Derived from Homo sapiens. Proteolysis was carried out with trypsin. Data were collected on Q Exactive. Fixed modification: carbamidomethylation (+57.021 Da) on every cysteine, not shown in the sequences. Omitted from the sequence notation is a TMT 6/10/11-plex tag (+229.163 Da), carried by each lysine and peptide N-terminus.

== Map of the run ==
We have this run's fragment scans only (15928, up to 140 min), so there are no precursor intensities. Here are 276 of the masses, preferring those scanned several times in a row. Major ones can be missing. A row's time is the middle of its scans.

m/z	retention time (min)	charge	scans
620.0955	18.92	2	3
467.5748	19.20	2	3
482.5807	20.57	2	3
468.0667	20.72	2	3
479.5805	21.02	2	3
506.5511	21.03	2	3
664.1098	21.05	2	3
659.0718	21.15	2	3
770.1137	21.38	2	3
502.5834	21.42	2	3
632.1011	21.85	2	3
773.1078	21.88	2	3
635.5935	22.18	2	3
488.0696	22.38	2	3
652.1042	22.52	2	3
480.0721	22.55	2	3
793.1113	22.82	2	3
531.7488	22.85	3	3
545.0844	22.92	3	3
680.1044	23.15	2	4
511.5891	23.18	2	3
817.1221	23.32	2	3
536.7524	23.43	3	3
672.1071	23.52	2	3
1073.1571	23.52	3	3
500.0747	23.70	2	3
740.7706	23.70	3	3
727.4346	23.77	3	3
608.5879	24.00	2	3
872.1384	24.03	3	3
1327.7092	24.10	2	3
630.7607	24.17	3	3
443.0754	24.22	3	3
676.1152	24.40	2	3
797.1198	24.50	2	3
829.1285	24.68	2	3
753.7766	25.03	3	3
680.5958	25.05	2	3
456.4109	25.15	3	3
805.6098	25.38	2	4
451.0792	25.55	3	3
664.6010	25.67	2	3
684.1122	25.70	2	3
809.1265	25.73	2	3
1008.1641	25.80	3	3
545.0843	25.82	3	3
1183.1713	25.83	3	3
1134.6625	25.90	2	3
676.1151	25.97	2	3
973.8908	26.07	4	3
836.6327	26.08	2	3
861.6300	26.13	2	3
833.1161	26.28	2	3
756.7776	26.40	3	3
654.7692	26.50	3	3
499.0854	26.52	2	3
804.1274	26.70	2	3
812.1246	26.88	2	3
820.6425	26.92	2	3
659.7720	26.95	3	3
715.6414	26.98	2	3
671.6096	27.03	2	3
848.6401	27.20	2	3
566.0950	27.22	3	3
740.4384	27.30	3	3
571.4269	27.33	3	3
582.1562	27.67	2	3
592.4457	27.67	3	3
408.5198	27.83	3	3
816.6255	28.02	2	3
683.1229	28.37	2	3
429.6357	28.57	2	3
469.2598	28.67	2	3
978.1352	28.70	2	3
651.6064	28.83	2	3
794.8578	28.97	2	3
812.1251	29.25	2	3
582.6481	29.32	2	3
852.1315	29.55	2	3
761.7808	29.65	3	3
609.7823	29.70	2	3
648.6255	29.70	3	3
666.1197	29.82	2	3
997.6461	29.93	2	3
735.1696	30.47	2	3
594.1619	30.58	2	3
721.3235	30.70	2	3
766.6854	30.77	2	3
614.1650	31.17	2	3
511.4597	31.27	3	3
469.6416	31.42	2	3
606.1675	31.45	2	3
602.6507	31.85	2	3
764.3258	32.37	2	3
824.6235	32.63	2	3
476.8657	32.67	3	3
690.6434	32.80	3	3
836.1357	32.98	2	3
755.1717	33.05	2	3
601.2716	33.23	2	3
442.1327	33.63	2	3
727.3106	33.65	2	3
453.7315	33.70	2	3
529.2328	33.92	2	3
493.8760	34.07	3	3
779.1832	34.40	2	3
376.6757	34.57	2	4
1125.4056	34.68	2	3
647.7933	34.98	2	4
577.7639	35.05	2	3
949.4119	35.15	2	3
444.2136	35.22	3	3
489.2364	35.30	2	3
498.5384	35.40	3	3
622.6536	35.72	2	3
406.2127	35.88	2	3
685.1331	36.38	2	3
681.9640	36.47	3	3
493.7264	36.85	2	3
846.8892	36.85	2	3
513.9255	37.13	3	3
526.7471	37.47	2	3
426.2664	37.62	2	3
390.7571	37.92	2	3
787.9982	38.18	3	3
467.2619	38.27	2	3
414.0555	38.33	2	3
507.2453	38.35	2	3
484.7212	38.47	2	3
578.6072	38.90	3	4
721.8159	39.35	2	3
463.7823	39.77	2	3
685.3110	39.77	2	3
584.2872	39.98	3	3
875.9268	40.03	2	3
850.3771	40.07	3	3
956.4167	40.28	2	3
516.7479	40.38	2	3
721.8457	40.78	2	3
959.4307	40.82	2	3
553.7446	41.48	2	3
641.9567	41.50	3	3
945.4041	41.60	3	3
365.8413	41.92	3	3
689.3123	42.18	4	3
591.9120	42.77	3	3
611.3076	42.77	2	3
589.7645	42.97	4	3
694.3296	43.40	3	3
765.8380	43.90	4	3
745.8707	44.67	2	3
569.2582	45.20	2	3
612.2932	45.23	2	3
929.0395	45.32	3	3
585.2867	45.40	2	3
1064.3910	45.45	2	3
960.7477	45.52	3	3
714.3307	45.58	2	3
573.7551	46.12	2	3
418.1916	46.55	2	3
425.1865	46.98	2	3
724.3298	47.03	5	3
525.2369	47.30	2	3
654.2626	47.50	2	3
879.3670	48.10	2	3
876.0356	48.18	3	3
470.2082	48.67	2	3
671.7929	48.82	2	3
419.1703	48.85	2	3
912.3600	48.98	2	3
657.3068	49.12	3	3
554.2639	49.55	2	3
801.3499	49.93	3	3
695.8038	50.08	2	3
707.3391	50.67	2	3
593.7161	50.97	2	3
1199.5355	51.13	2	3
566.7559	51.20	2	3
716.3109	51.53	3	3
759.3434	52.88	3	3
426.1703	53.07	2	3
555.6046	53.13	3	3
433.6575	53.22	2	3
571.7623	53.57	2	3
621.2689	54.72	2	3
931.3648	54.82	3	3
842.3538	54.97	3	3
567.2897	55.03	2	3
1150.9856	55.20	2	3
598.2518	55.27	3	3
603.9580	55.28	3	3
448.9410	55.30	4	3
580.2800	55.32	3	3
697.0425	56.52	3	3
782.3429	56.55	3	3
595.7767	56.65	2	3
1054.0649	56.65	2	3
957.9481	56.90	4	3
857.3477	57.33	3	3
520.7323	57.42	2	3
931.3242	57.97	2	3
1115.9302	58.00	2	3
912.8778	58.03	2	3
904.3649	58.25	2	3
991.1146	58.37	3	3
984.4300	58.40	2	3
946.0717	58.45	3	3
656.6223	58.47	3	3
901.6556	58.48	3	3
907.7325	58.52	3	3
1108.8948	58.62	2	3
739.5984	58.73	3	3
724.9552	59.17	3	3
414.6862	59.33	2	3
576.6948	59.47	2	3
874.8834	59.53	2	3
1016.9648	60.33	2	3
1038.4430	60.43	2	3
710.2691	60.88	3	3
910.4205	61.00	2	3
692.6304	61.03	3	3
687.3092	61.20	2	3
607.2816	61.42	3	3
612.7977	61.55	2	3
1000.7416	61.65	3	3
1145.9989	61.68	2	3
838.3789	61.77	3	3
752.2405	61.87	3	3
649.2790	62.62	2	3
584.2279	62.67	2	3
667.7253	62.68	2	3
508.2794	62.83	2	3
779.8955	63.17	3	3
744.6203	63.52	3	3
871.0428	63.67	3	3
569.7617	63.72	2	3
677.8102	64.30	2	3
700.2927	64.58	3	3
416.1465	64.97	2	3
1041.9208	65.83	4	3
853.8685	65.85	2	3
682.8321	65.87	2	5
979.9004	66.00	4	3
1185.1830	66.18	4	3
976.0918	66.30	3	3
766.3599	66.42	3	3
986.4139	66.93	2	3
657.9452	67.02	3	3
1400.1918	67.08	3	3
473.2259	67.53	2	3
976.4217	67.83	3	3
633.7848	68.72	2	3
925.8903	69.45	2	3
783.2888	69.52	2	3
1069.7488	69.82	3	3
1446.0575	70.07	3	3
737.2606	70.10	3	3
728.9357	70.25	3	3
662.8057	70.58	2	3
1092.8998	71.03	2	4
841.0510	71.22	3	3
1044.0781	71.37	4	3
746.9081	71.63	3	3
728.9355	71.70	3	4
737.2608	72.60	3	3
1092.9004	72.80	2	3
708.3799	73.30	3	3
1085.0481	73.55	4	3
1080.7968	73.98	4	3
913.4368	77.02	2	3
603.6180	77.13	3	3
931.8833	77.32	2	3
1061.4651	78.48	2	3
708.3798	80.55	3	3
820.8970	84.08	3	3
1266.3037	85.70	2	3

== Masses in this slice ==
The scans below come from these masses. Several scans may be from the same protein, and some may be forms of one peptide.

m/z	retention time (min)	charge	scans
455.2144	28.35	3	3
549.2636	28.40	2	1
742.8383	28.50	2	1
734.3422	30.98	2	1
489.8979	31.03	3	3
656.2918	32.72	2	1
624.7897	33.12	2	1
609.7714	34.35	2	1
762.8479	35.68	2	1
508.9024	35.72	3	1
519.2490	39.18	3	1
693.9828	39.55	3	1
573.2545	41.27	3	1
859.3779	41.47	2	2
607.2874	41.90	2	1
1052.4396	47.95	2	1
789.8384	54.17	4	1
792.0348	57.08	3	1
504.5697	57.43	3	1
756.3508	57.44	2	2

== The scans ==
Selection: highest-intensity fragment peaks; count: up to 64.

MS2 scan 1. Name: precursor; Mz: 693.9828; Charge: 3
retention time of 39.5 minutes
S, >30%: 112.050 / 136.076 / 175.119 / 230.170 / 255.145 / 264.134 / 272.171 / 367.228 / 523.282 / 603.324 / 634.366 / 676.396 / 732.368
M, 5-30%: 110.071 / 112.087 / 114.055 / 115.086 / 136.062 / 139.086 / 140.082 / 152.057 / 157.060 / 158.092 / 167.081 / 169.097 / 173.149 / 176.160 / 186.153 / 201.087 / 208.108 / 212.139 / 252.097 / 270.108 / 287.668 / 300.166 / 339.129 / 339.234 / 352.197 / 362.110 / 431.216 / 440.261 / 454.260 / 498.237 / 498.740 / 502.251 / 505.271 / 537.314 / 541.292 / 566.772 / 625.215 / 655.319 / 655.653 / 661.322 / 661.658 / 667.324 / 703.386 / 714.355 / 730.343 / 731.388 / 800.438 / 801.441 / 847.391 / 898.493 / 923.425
Proposed sequence: HSS(+79.97)PTEERDEPAYPR (confidence 0.80); alternatively HSSPT(+79.97)EERDEPAYPR (confidence 0.15)
Localization is not certain.
Peak identities, assuming the first:
175.119	y1
272.171	y2
603.324	y5
732.368	y6
847.391	y7
502.251	y8 2+
566.772	y9 2+
730.343	y12 2+
367.228	b1
454.260	b2
158.092	y1-NH3
255.145	y2-NH3
714.355	y6-H2O
523.282	b3-H3PO4
339.234	a1
661.322	precursor-H3PO4 3+
110.071	imm(H)
112.087	imm(R-NH3)
136.076	imm(Y)
230.170	whole tag
661.658	precursor-H3PO4 3+ M+1

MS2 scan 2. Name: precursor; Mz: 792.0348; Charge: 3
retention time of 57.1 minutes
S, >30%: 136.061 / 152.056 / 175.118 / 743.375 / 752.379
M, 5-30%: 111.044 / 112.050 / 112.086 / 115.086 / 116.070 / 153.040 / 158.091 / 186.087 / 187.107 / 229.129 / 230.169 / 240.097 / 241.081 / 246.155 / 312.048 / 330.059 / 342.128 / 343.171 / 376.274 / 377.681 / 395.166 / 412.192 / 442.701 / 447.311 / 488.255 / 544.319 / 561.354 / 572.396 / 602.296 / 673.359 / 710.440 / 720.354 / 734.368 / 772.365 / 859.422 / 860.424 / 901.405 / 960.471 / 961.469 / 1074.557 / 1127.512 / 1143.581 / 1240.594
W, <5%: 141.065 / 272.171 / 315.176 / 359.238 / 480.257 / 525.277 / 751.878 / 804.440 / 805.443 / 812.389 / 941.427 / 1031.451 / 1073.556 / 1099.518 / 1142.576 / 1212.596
Proposed sequence: EENS(+79.97)TEEQALEDQNAK as its M+1 isotope (confidence 0.60); alternatively EENST(+79.97)EEQALEDQNAK as its M+1 isotope (confidence 0.25)
Localization is not certain.
Peak identities, assuming the first:
376.274	y1
447.311	y2
561.354	y3
804.440	y5
752.379	y11 2+
488.255	b2
602.296	b3
743.375	y11-H2O 2+
772.365	b5-H3PO4
901.405	b6-H3PO4
230.169	whole tag
805.443	y5 M+1

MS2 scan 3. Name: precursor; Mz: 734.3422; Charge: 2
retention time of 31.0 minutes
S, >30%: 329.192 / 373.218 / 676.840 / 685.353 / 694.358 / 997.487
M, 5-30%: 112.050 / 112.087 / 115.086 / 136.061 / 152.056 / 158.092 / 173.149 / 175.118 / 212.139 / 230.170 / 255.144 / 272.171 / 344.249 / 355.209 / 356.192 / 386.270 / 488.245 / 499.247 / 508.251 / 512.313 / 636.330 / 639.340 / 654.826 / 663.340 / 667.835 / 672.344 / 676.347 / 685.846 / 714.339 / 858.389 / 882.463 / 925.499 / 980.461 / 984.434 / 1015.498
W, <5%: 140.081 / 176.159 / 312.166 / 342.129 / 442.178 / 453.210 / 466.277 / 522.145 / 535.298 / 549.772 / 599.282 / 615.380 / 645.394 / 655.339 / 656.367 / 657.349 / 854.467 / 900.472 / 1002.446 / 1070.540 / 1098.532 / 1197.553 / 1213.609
Proposed sequence: RGS(+79.97)GSPEDTPR (confidence 0.95); alternatively RGSGS(+79.97)PEDTPR (confidence 0.05)
Localization is not certain.
Peak identities, assuming the first:
175.118	y1
272.171	y2
373.218	y3
488.245	y4
714.339	y6
858.389	y8
386.270	b1
158.092	y1-NH3
255.144	y2-NH3
355.209	y3-H2O
356.192	y3-NH3
599.282	y5-H2O
984.434	y10-H3PO4
512.313	b3-H3PO4
656.367	b5-H3PO4
882.463	b7-H3PO4
997.487	b8-H3PO4
499.247	b8-H3PO4 2+
1098.532	b9-H3PO4
549.772	b9-H3PO4 2+
685.353	precursor-H3PO4 2+
342.129	int(PED)
112.087	imm(R-NH3)
230.170	whole tag

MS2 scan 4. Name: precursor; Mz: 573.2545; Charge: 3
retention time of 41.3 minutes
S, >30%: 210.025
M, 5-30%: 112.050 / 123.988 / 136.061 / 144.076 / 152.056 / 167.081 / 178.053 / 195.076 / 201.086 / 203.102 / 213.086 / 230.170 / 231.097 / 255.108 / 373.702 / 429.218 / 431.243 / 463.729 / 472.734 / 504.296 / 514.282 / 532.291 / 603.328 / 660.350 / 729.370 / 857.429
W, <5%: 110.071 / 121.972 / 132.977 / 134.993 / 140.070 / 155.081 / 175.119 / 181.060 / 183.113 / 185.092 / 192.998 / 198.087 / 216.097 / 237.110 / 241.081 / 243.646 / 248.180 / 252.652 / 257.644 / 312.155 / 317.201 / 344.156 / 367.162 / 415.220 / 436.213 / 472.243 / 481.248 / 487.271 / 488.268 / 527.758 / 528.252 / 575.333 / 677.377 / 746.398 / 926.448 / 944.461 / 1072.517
Proposed sequence: SNTAGS(+79.97)QSQVETEA (confidence 0.95)
Peak identities:
317.201	b1
431.243	b2
532.291	b3
603.328	b4
660.350	b5
201.086	y2-H2O
514.282	b3-H2O
729.370	b6-H3PO4
857.429	b7-H3PO4
944.461	b8-H3PO4
1072.517	b9-H3PO4
504.296	a3
575.333	a4
344.156	int(QSQ)
230.170	whole tag

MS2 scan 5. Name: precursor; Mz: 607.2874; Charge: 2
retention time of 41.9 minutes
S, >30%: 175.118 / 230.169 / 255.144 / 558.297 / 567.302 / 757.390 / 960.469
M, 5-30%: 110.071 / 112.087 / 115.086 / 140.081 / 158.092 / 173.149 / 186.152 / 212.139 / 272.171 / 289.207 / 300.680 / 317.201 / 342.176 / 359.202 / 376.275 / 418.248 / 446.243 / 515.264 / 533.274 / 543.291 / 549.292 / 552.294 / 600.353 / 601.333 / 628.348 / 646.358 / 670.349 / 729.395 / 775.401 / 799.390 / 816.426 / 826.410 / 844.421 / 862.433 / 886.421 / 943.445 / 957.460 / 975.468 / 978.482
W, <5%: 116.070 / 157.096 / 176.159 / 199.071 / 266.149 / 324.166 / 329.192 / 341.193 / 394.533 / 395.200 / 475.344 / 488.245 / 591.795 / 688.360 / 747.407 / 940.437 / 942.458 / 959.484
Proposed sequence: SES(+79.97)LESPR (confidence 0.95)
Peak identities:
175.118	y1
272.171	y2
359.202	y3
488.245	y4
601.333	y5
317.201	b1
446.243	b2
158.092	y1-NH3
255.144	y2-NH3
341.193	y3-H2O
342.176	y3-NH3
670.349	y6-H3PO4
799.390	y7-H3PO4
515.264	b3-H3PO4
628.348	b4-H3PO4
757.390	b5-H3PO4
844.421	b6-H3PO4
289.207	a1
418.248	a2
558.297	precursor-H3PO4 2+
112.087	imm(R-NH3)
230.169	whole tag

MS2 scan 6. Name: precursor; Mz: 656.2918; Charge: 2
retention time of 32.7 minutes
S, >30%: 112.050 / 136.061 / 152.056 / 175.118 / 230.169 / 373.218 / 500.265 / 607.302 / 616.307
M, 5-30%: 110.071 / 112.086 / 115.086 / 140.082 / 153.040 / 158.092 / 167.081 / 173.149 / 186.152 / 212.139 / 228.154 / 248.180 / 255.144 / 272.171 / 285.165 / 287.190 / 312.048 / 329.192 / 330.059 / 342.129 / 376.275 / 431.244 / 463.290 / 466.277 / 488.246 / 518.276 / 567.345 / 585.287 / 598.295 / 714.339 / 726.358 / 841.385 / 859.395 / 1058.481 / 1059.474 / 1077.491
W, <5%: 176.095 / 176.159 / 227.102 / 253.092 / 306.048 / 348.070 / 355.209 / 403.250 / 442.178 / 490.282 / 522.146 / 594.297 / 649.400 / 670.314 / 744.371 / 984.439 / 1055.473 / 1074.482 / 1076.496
Relative to scan 3, this peptide measures about 156.10 Da lighter. The peaks in common include that scan's y1, y2, y3, y4 and y6.
Proposed sequence: GSGS(+79.97)PEDTPR (confidence 0.98)
Peak identities:
175.118	y1
272.171	y2
373.218	y3
488.246	y4
714.339	y6
287.190	b1
431.244	b3
158.092	y1-NH3
255.144	y2-NH3
355.209	y3-H2O
500.265	b4-H3PO4
726.358	b6-H3PO4
841.385	b7-H3PO4
403.250	a3
607.302	precursor-H3PO4 2+
342.129	int(PED)
112.086	imm(R-NH3)
230.169	whole tag

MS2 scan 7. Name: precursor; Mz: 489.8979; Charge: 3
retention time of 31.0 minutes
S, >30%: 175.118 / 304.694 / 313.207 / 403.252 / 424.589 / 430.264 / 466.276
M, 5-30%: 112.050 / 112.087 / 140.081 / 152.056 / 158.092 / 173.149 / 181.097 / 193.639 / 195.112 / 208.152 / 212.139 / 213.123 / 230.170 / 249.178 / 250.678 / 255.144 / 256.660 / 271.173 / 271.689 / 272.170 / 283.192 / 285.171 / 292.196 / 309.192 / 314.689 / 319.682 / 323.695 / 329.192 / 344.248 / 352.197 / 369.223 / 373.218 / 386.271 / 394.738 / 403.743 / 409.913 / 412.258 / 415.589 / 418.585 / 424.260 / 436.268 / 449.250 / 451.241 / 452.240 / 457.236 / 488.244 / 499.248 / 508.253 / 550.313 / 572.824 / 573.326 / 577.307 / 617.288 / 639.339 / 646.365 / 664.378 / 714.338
Same neutral mass as scan 3, in a different charge state and at about the same time. The peaks in common include scan 3's b1, y1, y2, y3, y4 and y6.
Proposed sequence: RGS(+79.97)GSPEDTPR (confidence 0.95)
Peak identities:
175.118	y1
272.170	y2
373.218	y3
488.244	y4
617.288	y5
714.338	y6
386.271	b1
193.639	b1 2+
158.092	y1-NH3
255.144	y2-NH3
256.660	b3-H3PO4 2+
285.171	b4-H3PO4 2+
499.248	b8-H3PO4 2+
457.236	precursor-H3PO4 3+
112.087	imm(R-NH3)
230.170	whole tag

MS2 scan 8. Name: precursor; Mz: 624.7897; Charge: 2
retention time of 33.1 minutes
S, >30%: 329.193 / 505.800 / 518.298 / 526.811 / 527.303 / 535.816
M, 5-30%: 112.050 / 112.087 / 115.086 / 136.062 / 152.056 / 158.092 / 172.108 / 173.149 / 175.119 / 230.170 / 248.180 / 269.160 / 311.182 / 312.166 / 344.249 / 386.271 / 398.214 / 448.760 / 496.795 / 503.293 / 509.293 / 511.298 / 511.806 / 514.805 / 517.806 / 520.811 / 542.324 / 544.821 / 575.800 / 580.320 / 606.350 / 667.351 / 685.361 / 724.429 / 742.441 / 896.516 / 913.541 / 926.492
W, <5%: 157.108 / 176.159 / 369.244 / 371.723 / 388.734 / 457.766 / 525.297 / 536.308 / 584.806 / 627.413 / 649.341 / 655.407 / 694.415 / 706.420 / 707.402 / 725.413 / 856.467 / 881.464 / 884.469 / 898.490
Proposed sequence: RSS(+79.97)LS(+79.97)PGR (confidence 0.70); alternatively RS(+79.97)SLS(+79.97)PGR (confidence 0.25)
Localization is not certain.
Peak identities, assuming the first:
175.119	y1
329.193	y3
386.271	b1
157.108	y1-H2O
158.092	y1-NH3
311.182	y3-H2O
312.166	y3-NH3
398.214	y4-H3PO4
511.298	y5-H3PO4
542.324	b3-H3PO4
655.407	b4-H3PO4
575.800	precursor-H3PO4 2+
112.087	imm(R-NH3)
230.170	whole tag

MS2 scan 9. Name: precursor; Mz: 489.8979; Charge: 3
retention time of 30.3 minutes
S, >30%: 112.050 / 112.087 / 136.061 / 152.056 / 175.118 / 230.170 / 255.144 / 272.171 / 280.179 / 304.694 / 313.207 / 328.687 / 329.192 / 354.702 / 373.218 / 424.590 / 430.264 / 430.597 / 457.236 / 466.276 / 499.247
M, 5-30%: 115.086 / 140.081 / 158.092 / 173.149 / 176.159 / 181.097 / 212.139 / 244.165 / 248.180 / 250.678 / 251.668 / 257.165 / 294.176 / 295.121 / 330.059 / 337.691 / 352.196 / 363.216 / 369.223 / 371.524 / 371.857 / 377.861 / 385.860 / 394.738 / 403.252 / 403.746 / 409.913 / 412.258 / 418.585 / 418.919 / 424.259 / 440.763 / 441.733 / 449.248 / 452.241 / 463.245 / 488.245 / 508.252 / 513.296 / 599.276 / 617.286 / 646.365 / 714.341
The same precursor as scan 7. A modification may sit on another residue here, which would move the fragments between the two sites. The peaks in common include that scan's y1, y2, y3, y4, y5 and y6.
Proposed sequence: RGSGS(+79.97)PEDTPR (confidence 0.99)
Peak identities:
175.118	y1
272.171	y2
373.218	y3
488.245	y4
617.286	y5
714.341	y6
294.176	b4 2+
158.092	y1-NH3
255.144	y2-NH3
599.276	y5-H2O
513.296	b3-NH3
328.687	b5-H3PO4 2+
441.733	b7-H3PO4 2+
499.247	b8-H3PO4 2+
457.236	precursor-H3PO4 3+
112.087	imm(R-NH3)
230.170	whole tag

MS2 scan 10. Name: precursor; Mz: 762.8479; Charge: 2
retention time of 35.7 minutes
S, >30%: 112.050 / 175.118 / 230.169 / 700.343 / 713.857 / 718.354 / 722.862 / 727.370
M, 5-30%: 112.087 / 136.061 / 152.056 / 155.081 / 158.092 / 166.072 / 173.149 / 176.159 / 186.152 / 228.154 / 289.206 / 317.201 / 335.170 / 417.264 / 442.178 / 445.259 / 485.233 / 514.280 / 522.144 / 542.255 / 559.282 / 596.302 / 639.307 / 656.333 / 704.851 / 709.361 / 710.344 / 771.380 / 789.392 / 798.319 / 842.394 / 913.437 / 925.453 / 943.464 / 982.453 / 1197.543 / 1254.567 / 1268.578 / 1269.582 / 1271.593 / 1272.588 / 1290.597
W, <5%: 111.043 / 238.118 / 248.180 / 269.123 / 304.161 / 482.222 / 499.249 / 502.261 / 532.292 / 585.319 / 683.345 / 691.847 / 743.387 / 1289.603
Proposed sequence: SQS(+79.97)ADAPGPTER (confidence 0.99)
Peak identities:
175.118	y1
304.161	y2
502.261	y4
559.282	y5
656.333	y6
727.370	y7
842.394	y8
913.437	y9
317.201	b1
445.259	b2
798.319	b5
158.092	y1-NH3
485.233	y4-NH3
542.255	y5-NH3
639.307	y6-NH3
709.361	y7-H2O
710.344	y7-NH3
982.453	y10-H3PO4
514.280	b3-H3PO4
585.319	b4-H3PO4
700.343	b5-H3PO4
771.380	b6-H3PO4
925.453	b8-H3PO4
289.206	a1
417.264	a2
713.857	precursor-H3PO4 2+
155.081	int(PG)
482.222	int(PGPTE)
112.087	imm(R-NH3)
230.169	whole tag

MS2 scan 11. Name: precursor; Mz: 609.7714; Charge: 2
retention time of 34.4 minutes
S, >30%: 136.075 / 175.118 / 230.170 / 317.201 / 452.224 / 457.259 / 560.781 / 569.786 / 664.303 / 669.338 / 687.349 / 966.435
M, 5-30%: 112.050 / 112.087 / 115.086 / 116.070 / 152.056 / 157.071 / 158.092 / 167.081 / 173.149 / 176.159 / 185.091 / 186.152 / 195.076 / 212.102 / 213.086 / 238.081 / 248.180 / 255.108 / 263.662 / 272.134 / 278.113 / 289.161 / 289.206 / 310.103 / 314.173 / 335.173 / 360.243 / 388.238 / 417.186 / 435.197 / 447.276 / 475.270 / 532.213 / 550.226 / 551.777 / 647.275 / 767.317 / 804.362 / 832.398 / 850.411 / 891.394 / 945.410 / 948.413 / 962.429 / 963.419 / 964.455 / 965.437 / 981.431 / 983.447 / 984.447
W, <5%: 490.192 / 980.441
Proposed sequence: SAS(+79.97)PDYNR (confidence 0.99)
Peak identities:
175.118	y1
289.161	y2
452.224	y3
664.303	y5
317.201	b1
388.238	b2
767.317	b5
158.092	y1-NH3
272.134	y2-NH3
435.197	y3-NH3
550.226	y4-NH3
647.275	y5-NH3
804.362	y7-H3PO4
457.259	b3-H3PO4
669.338	b5-H3PO4
832.398	b6-H3PO4
289.206	a1
360.243	a2
560.781	precursor-H3PO4 2+
185.091	int(PD-CO)
213.086	int(PD)
278.113	int(YN)
490.192	int(PDYN)
112.087	imm(R-NH3)
136.075	imm(Y)
230.170	whole tag

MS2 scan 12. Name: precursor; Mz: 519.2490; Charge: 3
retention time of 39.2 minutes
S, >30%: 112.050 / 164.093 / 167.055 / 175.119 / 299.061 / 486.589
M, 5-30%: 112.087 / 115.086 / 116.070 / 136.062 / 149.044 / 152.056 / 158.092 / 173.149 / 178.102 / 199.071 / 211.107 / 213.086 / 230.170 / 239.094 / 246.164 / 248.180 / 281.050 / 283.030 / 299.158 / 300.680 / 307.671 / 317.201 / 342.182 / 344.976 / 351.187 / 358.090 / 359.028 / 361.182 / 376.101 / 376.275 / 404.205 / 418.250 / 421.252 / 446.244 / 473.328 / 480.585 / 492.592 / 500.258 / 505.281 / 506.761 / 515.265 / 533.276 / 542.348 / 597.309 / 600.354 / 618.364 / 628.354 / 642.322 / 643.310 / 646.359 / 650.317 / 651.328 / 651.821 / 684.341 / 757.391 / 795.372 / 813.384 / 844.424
Compared with scan 5, the neutral mass is about 342.16 Da heavier. Recurring here: that scan's b1, b2 and y1.
Proposed sequence: SESLES(+79.97)PRGER (confidence 0.75); alternatively SES(+79.97)LESPRGER (confidence 0.25)
Localization is not certain.
Peak identities, assuming the first:
175.119	y1
361.182	y3
307.671	y5 2+
317.201	b1
446.244	b2
533.276	b3
646.359	b4
158.092	y1-NH3
500.258	y4-NH3
597.309	y5-NH3
299.158	y5-NH3 2+
342.182	y6-H3PO4 2+
506.761	y9-H3PO4 2+
515.265	b3-H2O
628.354	b4-H2O
757.391	b5-H2O
844.424	b6-H3PO4
642.322	b10-H3PO4 2+
418.250	a2
505.281	a3
618.364	a4
486.589	precursor-H3PO4 3+
112.087	imm(R-NH3)
230.170	whole tag

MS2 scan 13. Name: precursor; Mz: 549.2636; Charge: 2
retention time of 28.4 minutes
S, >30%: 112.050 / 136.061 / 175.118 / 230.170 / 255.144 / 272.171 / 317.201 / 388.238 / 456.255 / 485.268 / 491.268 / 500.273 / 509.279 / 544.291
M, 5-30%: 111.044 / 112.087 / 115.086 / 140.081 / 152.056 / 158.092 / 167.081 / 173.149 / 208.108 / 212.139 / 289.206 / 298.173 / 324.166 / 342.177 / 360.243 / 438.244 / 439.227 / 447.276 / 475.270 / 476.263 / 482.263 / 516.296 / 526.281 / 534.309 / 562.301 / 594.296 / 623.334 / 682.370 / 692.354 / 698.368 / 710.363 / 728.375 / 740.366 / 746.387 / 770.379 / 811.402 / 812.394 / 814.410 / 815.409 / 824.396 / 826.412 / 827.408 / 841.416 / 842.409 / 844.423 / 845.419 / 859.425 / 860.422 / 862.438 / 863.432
Proposed sequence: SASS(+79.97)PSPR (confidence 0.80); alternatively SASSPS(+79.97)PR (confidence 0.20)
Localization is not certain.
Peak identities, assuming the first:
175.118	y1
272.171	y2
456.255	y4
317.201	b1
388.238	b2
475.270	b3
158.092	y1-NH3
255.144	y2-NH3
342.177	y3-NH3
438.244	y4-H2O
439.227	y4-NH3
544.291	b4-H3PO4
728.375	b6-H3PO4
289.206	a1
360.243	a2
447.276	a3
500.273	precursor-H3PO4 2+
112.087	imm(R-NH3)
230.170	whole tag

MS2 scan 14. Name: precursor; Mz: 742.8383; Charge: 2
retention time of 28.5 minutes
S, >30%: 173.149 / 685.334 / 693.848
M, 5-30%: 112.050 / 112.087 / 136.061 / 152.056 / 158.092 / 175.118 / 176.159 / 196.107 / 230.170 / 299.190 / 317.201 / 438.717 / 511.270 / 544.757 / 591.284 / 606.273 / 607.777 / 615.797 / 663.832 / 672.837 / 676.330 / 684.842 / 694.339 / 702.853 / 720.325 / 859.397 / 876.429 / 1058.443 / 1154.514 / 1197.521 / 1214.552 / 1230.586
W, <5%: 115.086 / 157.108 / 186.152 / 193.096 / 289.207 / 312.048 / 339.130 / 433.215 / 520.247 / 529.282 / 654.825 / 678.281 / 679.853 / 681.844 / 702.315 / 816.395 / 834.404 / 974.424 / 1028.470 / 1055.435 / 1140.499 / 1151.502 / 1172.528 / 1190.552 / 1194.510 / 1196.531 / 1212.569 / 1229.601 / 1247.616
Proposed sequence: S(+79.97)PDREASGSGGR (confidence 0.99)
Peak identities:
175.118	y1
433.215	y5
520.247	y6
591.284	y7
720.325	y8
876.429	y9
438.717	y9 2+
544.757	y11 2+
157.108	y1-H2O
158.092	y1-NH3
702.315	y8-H2O
859.397	y9-NH3
974.424	y10-NH3
511.270	b3-H3PO4
1212.569	b11-H3PO4
693.848	precursor-H3PO4 2+
112.087	imm(R-NH3)
230.170	whole tag

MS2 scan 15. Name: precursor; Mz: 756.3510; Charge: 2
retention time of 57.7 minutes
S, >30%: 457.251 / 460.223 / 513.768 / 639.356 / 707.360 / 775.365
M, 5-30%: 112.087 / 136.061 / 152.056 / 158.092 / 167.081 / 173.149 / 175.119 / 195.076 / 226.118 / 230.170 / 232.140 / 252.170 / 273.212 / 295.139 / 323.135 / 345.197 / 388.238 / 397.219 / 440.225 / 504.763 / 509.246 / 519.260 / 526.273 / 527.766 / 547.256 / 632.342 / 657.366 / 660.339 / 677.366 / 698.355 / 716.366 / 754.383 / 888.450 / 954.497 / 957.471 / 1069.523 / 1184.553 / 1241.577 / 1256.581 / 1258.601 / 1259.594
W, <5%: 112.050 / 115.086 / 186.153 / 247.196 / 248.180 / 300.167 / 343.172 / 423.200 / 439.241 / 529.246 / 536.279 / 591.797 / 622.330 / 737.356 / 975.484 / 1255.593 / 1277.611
Proposed sequence: DDSLDLS(+79.97)PQGR (confidence 0.99)
Peak identities:
175.119	y1
232.140	y2
457.251	y4
345.197	b1
460.223	b2
547.256	b3
660.339	b4
775.365	b5
888.450	b6
158.092	y1-NH3
343.172	y3-NH3
439.241	y4-H2O
440.225	y4-NH3
526.273	y5-H3PO4
639.356	y6-H3PO4
754.383	y7-H3PO4
954.497	y9-H3PO4
1069.523	y10-H3PO4
529.246	b3-H2O
957.471	b7-H3PO4
519.260	a3
632.342	a4
707.360	precursor-H3PO4 2+
226.118	int(PQ)
112.087	imm(R-NH3)
230.170	whole tag

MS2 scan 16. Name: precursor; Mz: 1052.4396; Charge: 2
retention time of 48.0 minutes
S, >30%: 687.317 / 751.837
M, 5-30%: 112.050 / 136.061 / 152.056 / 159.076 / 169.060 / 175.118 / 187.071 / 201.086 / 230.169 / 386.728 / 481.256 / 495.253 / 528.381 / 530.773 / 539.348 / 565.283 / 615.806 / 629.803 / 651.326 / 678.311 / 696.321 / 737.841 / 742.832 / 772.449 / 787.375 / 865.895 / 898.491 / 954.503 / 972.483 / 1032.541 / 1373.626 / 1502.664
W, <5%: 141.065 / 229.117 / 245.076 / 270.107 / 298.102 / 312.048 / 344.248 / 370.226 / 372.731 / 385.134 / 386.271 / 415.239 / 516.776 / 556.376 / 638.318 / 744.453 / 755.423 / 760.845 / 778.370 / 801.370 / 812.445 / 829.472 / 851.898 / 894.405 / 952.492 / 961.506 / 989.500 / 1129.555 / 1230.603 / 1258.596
Proposed sequence: RAVSEGCAS(+79.97)EDEVEGEA (confidence 0.99)
Peak identities:
386.271	b1
556.376	b3
772.449	b5
829.472	b6
989.500	b7
530.773	b8 2+
201.086	y2-H2O
539.348	b3-NH3
755.423	b5-NH3
812.445	b6-NH3
972.483	b7-NH3
1129.555	b9-H3PO4
565.283	b9-H3PO4 2+
1258.596	b10-H3PO4
629.803	b10-H3PO4 2+
1373.626	b11-H3PO4
687.317	b11-H3PO4 2+
1502.664	b12-H3PO4
751.837	b12-H3PO4 2+
801.370	b13-H3PO4 2+
865.895	b14-H3PO4 2+
894.405	b15-H3PO4 2+
528.381	a3
744.453	a5
961.506	a7
159.076	int(EG-CO)
169.060	int(EG-H2O)
187.071	int(EG)
229.117	int(EV)
245.076	int(ED)
230.169	whole tag

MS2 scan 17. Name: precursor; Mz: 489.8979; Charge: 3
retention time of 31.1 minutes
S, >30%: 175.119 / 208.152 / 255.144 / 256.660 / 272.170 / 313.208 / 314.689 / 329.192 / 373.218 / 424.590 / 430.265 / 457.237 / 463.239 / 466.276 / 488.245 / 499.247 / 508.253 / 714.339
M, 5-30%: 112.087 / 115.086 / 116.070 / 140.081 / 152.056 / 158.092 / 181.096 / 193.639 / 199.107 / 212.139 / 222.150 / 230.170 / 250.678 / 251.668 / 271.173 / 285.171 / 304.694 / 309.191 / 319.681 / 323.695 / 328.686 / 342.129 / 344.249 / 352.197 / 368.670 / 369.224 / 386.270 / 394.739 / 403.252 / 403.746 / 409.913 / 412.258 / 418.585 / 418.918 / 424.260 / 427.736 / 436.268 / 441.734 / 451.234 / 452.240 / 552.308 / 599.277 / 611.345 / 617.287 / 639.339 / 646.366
Same precursor as scan 7 and at about the same time. Shared peaks include that scan's b1, b1 2+, y1, y2, y3, y4, y5 and y6.
Proposed sequence: RGS(+79.97)GSPEDTPR (confidence 0.90); alternatively RGSGS(+79.97)PEDTPR (confidence 0.05)
Localization is not certain.
Peak identities, assuming the first:
175.119	y1
272.170	y2
373.218	y3
488.245	y4
617.287	y5
714.339	y6
386.270	b1
193.639	b1 2+
222.150	b2 2+
158.092	y1-NH3
255.144	y2-NH3
599.277	y5-H2O
256.660	b3-H3PO4 2+
285.171	b4-H3PO4 2+
328.686	b5-H3PO4 2+
368.670	b5-H2O 2+
441.734	b7-H3PO4 2+
499.247	b8-H3PO4 2+
457.237	precursor-H3PO4 3+
342.129	int(PED)
112.087	imm(R-NH3)
230.170	whole tag

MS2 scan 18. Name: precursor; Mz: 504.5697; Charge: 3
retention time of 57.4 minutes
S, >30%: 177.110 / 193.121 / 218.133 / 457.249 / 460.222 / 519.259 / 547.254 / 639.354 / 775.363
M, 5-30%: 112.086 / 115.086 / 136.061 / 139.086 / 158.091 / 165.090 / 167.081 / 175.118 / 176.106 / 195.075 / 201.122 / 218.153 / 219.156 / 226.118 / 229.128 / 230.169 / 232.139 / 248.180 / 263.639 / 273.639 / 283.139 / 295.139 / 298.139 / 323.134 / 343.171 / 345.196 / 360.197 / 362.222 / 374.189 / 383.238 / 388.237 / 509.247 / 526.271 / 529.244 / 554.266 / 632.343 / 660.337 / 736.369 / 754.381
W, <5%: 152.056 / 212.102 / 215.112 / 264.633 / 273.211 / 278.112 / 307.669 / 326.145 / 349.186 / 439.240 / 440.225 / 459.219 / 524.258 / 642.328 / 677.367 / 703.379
Same neutral mass as scan 15, in a different charge state and at about the same time. Recurring here: that scan's b1, b2, b3, b4, b5, y1, y2 and y4.
Proposed sequence: DDSLDLS(+79.97)PQGR (confidence 0.99)
Peak identities:
175.118	y1
232.139	y2
360.197	y3
457.249	y4
229.128	y4 2+
345.196	b1
460.222	b2
547.254	b3
660.337	b4
775.363	b5
158.091	y1-NH3
215.112	y2-NH3
343.171	y3-NH3
439.240	y4-H2O
440.225	y4-NH3
526.271	y5-H3PO4
263.639	y5-H3PO4 2+
639.354	y6-H3PO4
754.381	y7-H3PO4
529.244	b3-H2O
642.328	b4-H2O
519.259	a3
632.343	a4
201.122	int(SL)
226.118	int(PQ)
283.139	int(PQG)
112.086	imm(R-NH3)
230.169	whole tag

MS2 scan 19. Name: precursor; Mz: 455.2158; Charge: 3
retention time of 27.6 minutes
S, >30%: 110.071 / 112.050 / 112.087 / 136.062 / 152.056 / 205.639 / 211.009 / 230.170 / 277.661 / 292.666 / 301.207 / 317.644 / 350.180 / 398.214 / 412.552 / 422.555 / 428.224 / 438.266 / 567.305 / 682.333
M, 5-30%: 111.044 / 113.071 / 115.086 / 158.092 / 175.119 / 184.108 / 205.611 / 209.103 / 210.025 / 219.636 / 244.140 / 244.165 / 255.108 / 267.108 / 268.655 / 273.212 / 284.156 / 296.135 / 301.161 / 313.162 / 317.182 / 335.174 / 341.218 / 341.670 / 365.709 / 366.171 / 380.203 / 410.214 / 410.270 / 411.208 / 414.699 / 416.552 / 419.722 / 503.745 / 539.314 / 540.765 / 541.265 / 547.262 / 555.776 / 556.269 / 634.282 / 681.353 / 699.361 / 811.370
Proposed sequence: AHEDRPSS(+79.97)R (confidence 0.85); alternatively AHEDRPS(+79.97)SR (confidence 0.15)
Localization is not certain.
Peak identities, assuming the first:
175.119	y1
301.207	b1
438.266	b2
219.636	b2 2+
567.305	b3
284.156	b3 2+
682.333	b4
341.670	b4 2+
419.722	b5 2+
158.092	y1-NH3
244.140	y2-H3PO4
428.224	y4-H3PO4
292.666	y5-H3PO4 2+
699.361	y6-H3PO4
350.180	y6-H3PO4 2+
414.699	y7-H3PO4 2+
411.208	b5-NH3 2+
273.212	a1
410.270	a2
539.314	a3
422.555	precursor-H3PO4 3+
267.108	int(HE)
110.071	imm(H)
112.087	imm(R-NH3)
230.170	whole tag

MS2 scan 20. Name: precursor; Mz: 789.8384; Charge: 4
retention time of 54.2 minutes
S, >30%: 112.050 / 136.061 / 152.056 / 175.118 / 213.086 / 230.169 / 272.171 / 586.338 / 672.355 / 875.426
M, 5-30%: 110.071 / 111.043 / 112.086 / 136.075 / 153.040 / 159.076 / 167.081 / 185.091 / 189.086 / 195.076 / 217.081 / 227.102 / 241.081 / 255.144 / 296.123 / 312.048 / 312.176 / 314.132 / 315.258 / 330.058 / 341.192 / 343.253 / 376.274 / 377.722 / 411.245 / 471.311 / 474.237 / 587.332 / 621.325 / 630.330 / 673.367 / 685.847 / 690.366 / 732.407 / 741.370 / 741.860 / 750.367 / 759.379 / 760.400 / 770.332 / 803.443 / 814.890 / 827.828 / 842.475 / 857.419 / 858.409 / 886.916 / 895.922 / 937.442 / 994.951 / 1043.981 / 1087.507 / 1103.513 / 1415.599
Proposed sequence: LQDSSDPDT(+79.97)GSEEEGSSRLSPPHS(+79.97)PR (confidence 0.75); alternatively LQDSSDPDTGS(+79.97)EEEGSSRLSPPHS(+79.97)PR (confidence 0.15)
Localization is not certain.
Peak identities, assuming the first:
175.118	y1
272.171	y2
770.332	y6
343.253	b1
471.311	b2
586.338	b3
673.367	b4
760.400	b5
875.426	b6
1087.507	b8
255.144	y2-NH3
341.192	y3-H3PO4
672.355	y6-H3PO4
759.379	y7-H3PO4
630.330	y12-H3PO4 2+
895.922	y17-H3PO4 2+
857.419	b6-H2O
315.258	a1
732.407	a5
167.081	int(SP-H2O)
185.091	int(SP)
189.086	int(SE-CO)
213.086	int(DP)
217.081	int(SE)
110.071	imm(H)
112.086	imm(R-NH3)
230.169	whole tag

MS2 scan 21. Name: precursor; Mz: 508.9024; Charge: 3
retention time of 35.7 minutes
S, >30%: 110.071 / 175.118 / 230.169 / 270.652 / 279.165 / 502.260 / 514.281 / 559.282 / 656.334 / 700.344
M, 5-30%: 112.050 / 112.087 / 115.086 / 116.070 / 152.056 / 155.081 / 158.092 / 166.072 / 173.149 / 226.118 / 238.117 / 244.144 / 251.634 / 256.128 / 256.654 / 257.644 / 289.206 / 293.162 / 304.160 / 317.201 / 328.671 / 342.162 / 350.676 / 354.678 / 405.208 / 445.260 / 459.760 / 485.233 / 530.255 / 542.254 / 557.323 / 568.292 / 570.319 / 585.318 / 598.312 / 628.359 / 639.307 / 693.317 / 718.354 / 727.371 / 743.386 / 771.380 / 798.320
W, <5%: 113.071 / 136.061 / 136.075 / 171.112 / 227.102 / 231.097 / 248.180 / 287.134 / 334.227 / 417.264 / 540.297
Same neutral mass as scan 10, at another charge and at about the same time. The peaks in common include that scan's b2, b5, y1, y2, y4, y5, y6 and y7.
Proposed sequence: SQS(+79.97)ADAPGPTER (confidence 0.99)
Peak identities:
175.118	y1
304.160	y2
405.208	y3
502.260	y4
251.634	y4 2+
559.282	y5
656.334	y6
328.671	y6 2+
727.371	y7
317.201	b1
445.260	b2
798.320	b5
158.092	y1-NH3
287.134	y2-NH3
485.233	y4-NH3
542.254	y5-NH3
639.307	y6-NH3
514.281	b3-H3PO4
585.318	b4-H3PO4
700.344	b5-H3PO4
771.380	b6-H3PO4
289.206	a1
417.264	a2
155.081	int(PG)
226.118	int(APG)
231.097	int(TE)
238.117	int(GPT-H2O)
256.128	int(GPT)
112.087	imm(R-NH3)
230.169	whole tag

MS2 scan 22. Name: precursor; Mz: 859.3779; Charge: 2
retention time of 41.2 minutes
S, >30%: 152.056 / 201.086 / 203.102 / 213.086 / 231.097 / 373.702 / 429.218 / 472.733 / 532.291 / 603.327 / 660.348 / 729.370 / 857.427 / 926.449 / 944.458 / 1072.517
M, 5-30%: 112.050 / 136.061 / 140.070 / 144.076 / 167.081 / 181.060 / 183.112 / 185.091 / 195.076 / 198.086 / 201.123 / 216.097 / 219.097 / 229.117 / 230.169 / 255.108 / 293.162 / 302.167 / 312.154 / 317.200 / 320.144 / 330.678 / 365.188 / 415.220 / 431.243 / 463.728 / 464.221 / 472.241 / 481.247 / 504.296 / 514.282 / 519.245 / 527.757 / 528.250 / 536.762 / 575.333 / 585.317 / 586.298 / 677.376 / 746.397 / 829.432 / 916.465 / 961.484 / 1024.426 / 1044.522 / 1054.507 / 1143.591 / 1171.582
The same neutral mass as scan 4, in a different charge state and at about the same time. Recurring here: scan 4's b1, b2, b3, b4 and b5.
Proposed sequence: SNTAGS(+79.97)QSQVETEA (confidence 0.99)
Peak identities:
219.097	y2
320.144	y3
317.200	b1
431.243	b2
532.291	b3
603.327	b4
660.348	b5
201.086	y2-H2O
514.282	b3-H2O
585.317	b4-H2O
586.298	b4-NH3
729.370	b6-H3PO4
857.427	b7-H3PO4
944.458	b8-H3PO4
1024.426	b8-H2O
1072.517	b9-H3PO4
1171.582	b10-H3PO4
504.296	a3
575.333	a4
230.169	whole tag

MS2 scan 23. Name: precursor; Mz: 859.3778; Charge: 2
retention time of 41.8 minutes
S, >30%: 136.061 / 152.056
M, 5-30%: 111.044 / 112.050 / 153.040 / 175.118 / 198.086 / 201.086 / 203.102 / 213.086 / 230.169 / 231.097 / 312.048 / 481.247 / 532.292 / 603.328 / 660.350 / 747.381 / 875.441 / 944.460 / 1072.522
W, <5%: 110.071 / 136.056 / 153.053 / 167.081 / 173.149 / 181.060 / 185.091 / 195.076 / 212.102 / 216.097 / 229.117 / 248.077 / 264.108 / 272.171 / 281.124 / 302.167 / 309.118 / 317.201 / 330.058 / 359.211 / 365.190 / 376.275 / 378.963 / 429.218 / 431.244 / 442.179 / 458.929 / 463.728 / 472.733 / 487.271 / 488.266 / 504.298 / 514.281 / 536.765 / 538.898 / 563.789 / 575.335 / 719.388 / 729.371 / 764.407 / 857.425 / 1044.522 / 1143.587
Same precursor as scan 22. A modification may sit on another residue here, which would move the fragments between the two sites. The peaks in common include scan 22's b1, b2, b3, b4 and b5.
Proposed sequence: SNTAGSQS(+79.97)QVETEA (confidence 0.90); alternatively SNTAGS(+79.97)QSQVETEA (confidence 0.05)
Localization is not certain.
Peak identities, assuming the first:
317.201	b1
431.244	b2
532.292	b3
603.328	b4
660.350	b5
747.381	b6
875.441	b7
201.086	y2-H2O
514.281	b3-H2O
729.371	b6-H2O
857.425	b7-H2O
944.460	b8-H3PO4
1072.522	b9-H3PO4
504.298	a3
575.335	a4
719.388	a6
198.086	int(AGS-H2O)
216.097	int(AGS)
230.169	whole tag

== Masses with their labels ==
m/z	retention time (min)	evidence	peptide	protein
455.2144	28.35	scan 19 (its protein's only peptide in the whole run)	AHEDRPSS(+79.97)R (site uncertain)	KIRREL1 (rests on one peptide)
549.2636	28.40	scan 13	SASS(+79.97)PSPR (site uncertain)	TRIP12
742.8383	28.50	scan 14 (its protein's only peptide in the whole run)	S(+79.97)PDREASGSGGR	NKAP (rests on one peptide)
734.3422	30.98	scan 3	RGS(+79.97)GSPEDTPR (site uncertain)	DOCK6
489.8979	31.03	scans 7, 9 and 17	RGSGS(+79.97)PEDTPR	DOCK6
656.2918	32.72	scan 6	GSGS(+79.97)PEDTPR	DOCK6
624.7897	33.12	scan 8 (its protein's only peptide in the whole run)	RSS(+79.97)LS(+79.97)PGR (site uncertain)	DDX23 (rests on one peptide)
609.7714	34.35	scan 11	SAS(+79.97)PDYNR	TRIP12
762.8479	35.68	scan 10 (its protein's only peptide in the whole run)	SQS(+79.97)ADAPGPTER	HOMER3 (rests on one peptide)
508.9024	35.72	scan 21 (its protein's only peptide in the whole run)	SQS(+79.97)ADAPGPTER	HOMER3 (rests on one peptide)
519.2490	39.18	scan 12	SESLES(+79.97)PRGER (site uncertain)	ARHGEF2
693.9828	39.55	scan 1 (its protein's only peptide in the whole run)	HSS(+79.97)PTEERDEPAYPR (site uncertain)	MAP3K4 (rests on one peptide)
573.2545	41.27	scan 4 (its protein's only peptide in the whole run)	SNTAGS(+79.97)QSQVETEA	FKBP4 (rests on one peptide)
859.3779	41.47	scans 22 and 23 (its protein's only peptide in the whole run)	SNTAGS(+79.97)QSQVETEA	FKBP4 (rests on one peptide)
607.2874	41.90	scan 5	SES(+79.97)LESPR	ARHGEF2
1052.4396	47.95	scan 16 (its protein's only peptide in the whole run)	RAVSEGCAS(+79.97)EDEVEGEA	TBC1D2 (rests on one peptide)
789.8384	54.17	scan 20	LQDSSDPDT(+79.97)GSEEEGSSRLSPPHS(+79.97)PR (site uncertain)	ARHGEF2
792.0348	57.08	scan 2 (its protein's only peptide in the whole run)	EENS(+79.97)TEEQALEDQNAK as its M+1 isotope (site uncertain)	UTP3 (rests on one peptide)
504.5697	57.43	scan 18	DDSLDLS(+79.97)PQGR	TRIP12
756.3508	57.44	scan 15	DDSLDLS(+79.97)PQGR	TRIP12

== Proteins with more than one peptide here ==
- Scans 3, 6, 7, 9 and 17: 2 peptides of Dedicator of cytokinesis protein 6 (DOCK6, Q96HP0). These scans cover residues 174-184 of its 2047 residues.
- Scans 5, 12 and 20: 3 peptides of Rho guanine nucleotide exchange factor 2 (ARHGEF2, Q92974). These scans cover residues 643-653 and 937-962 of its 986 residues.
- Scans 11, 13, 15 and 18: 3 peptides of E3 ubiquitin-protein ligase TRIP12 (TRIP12, Q14669). These scans cover residues 75-82, 236-243 and 985-995 of its 1992 residues.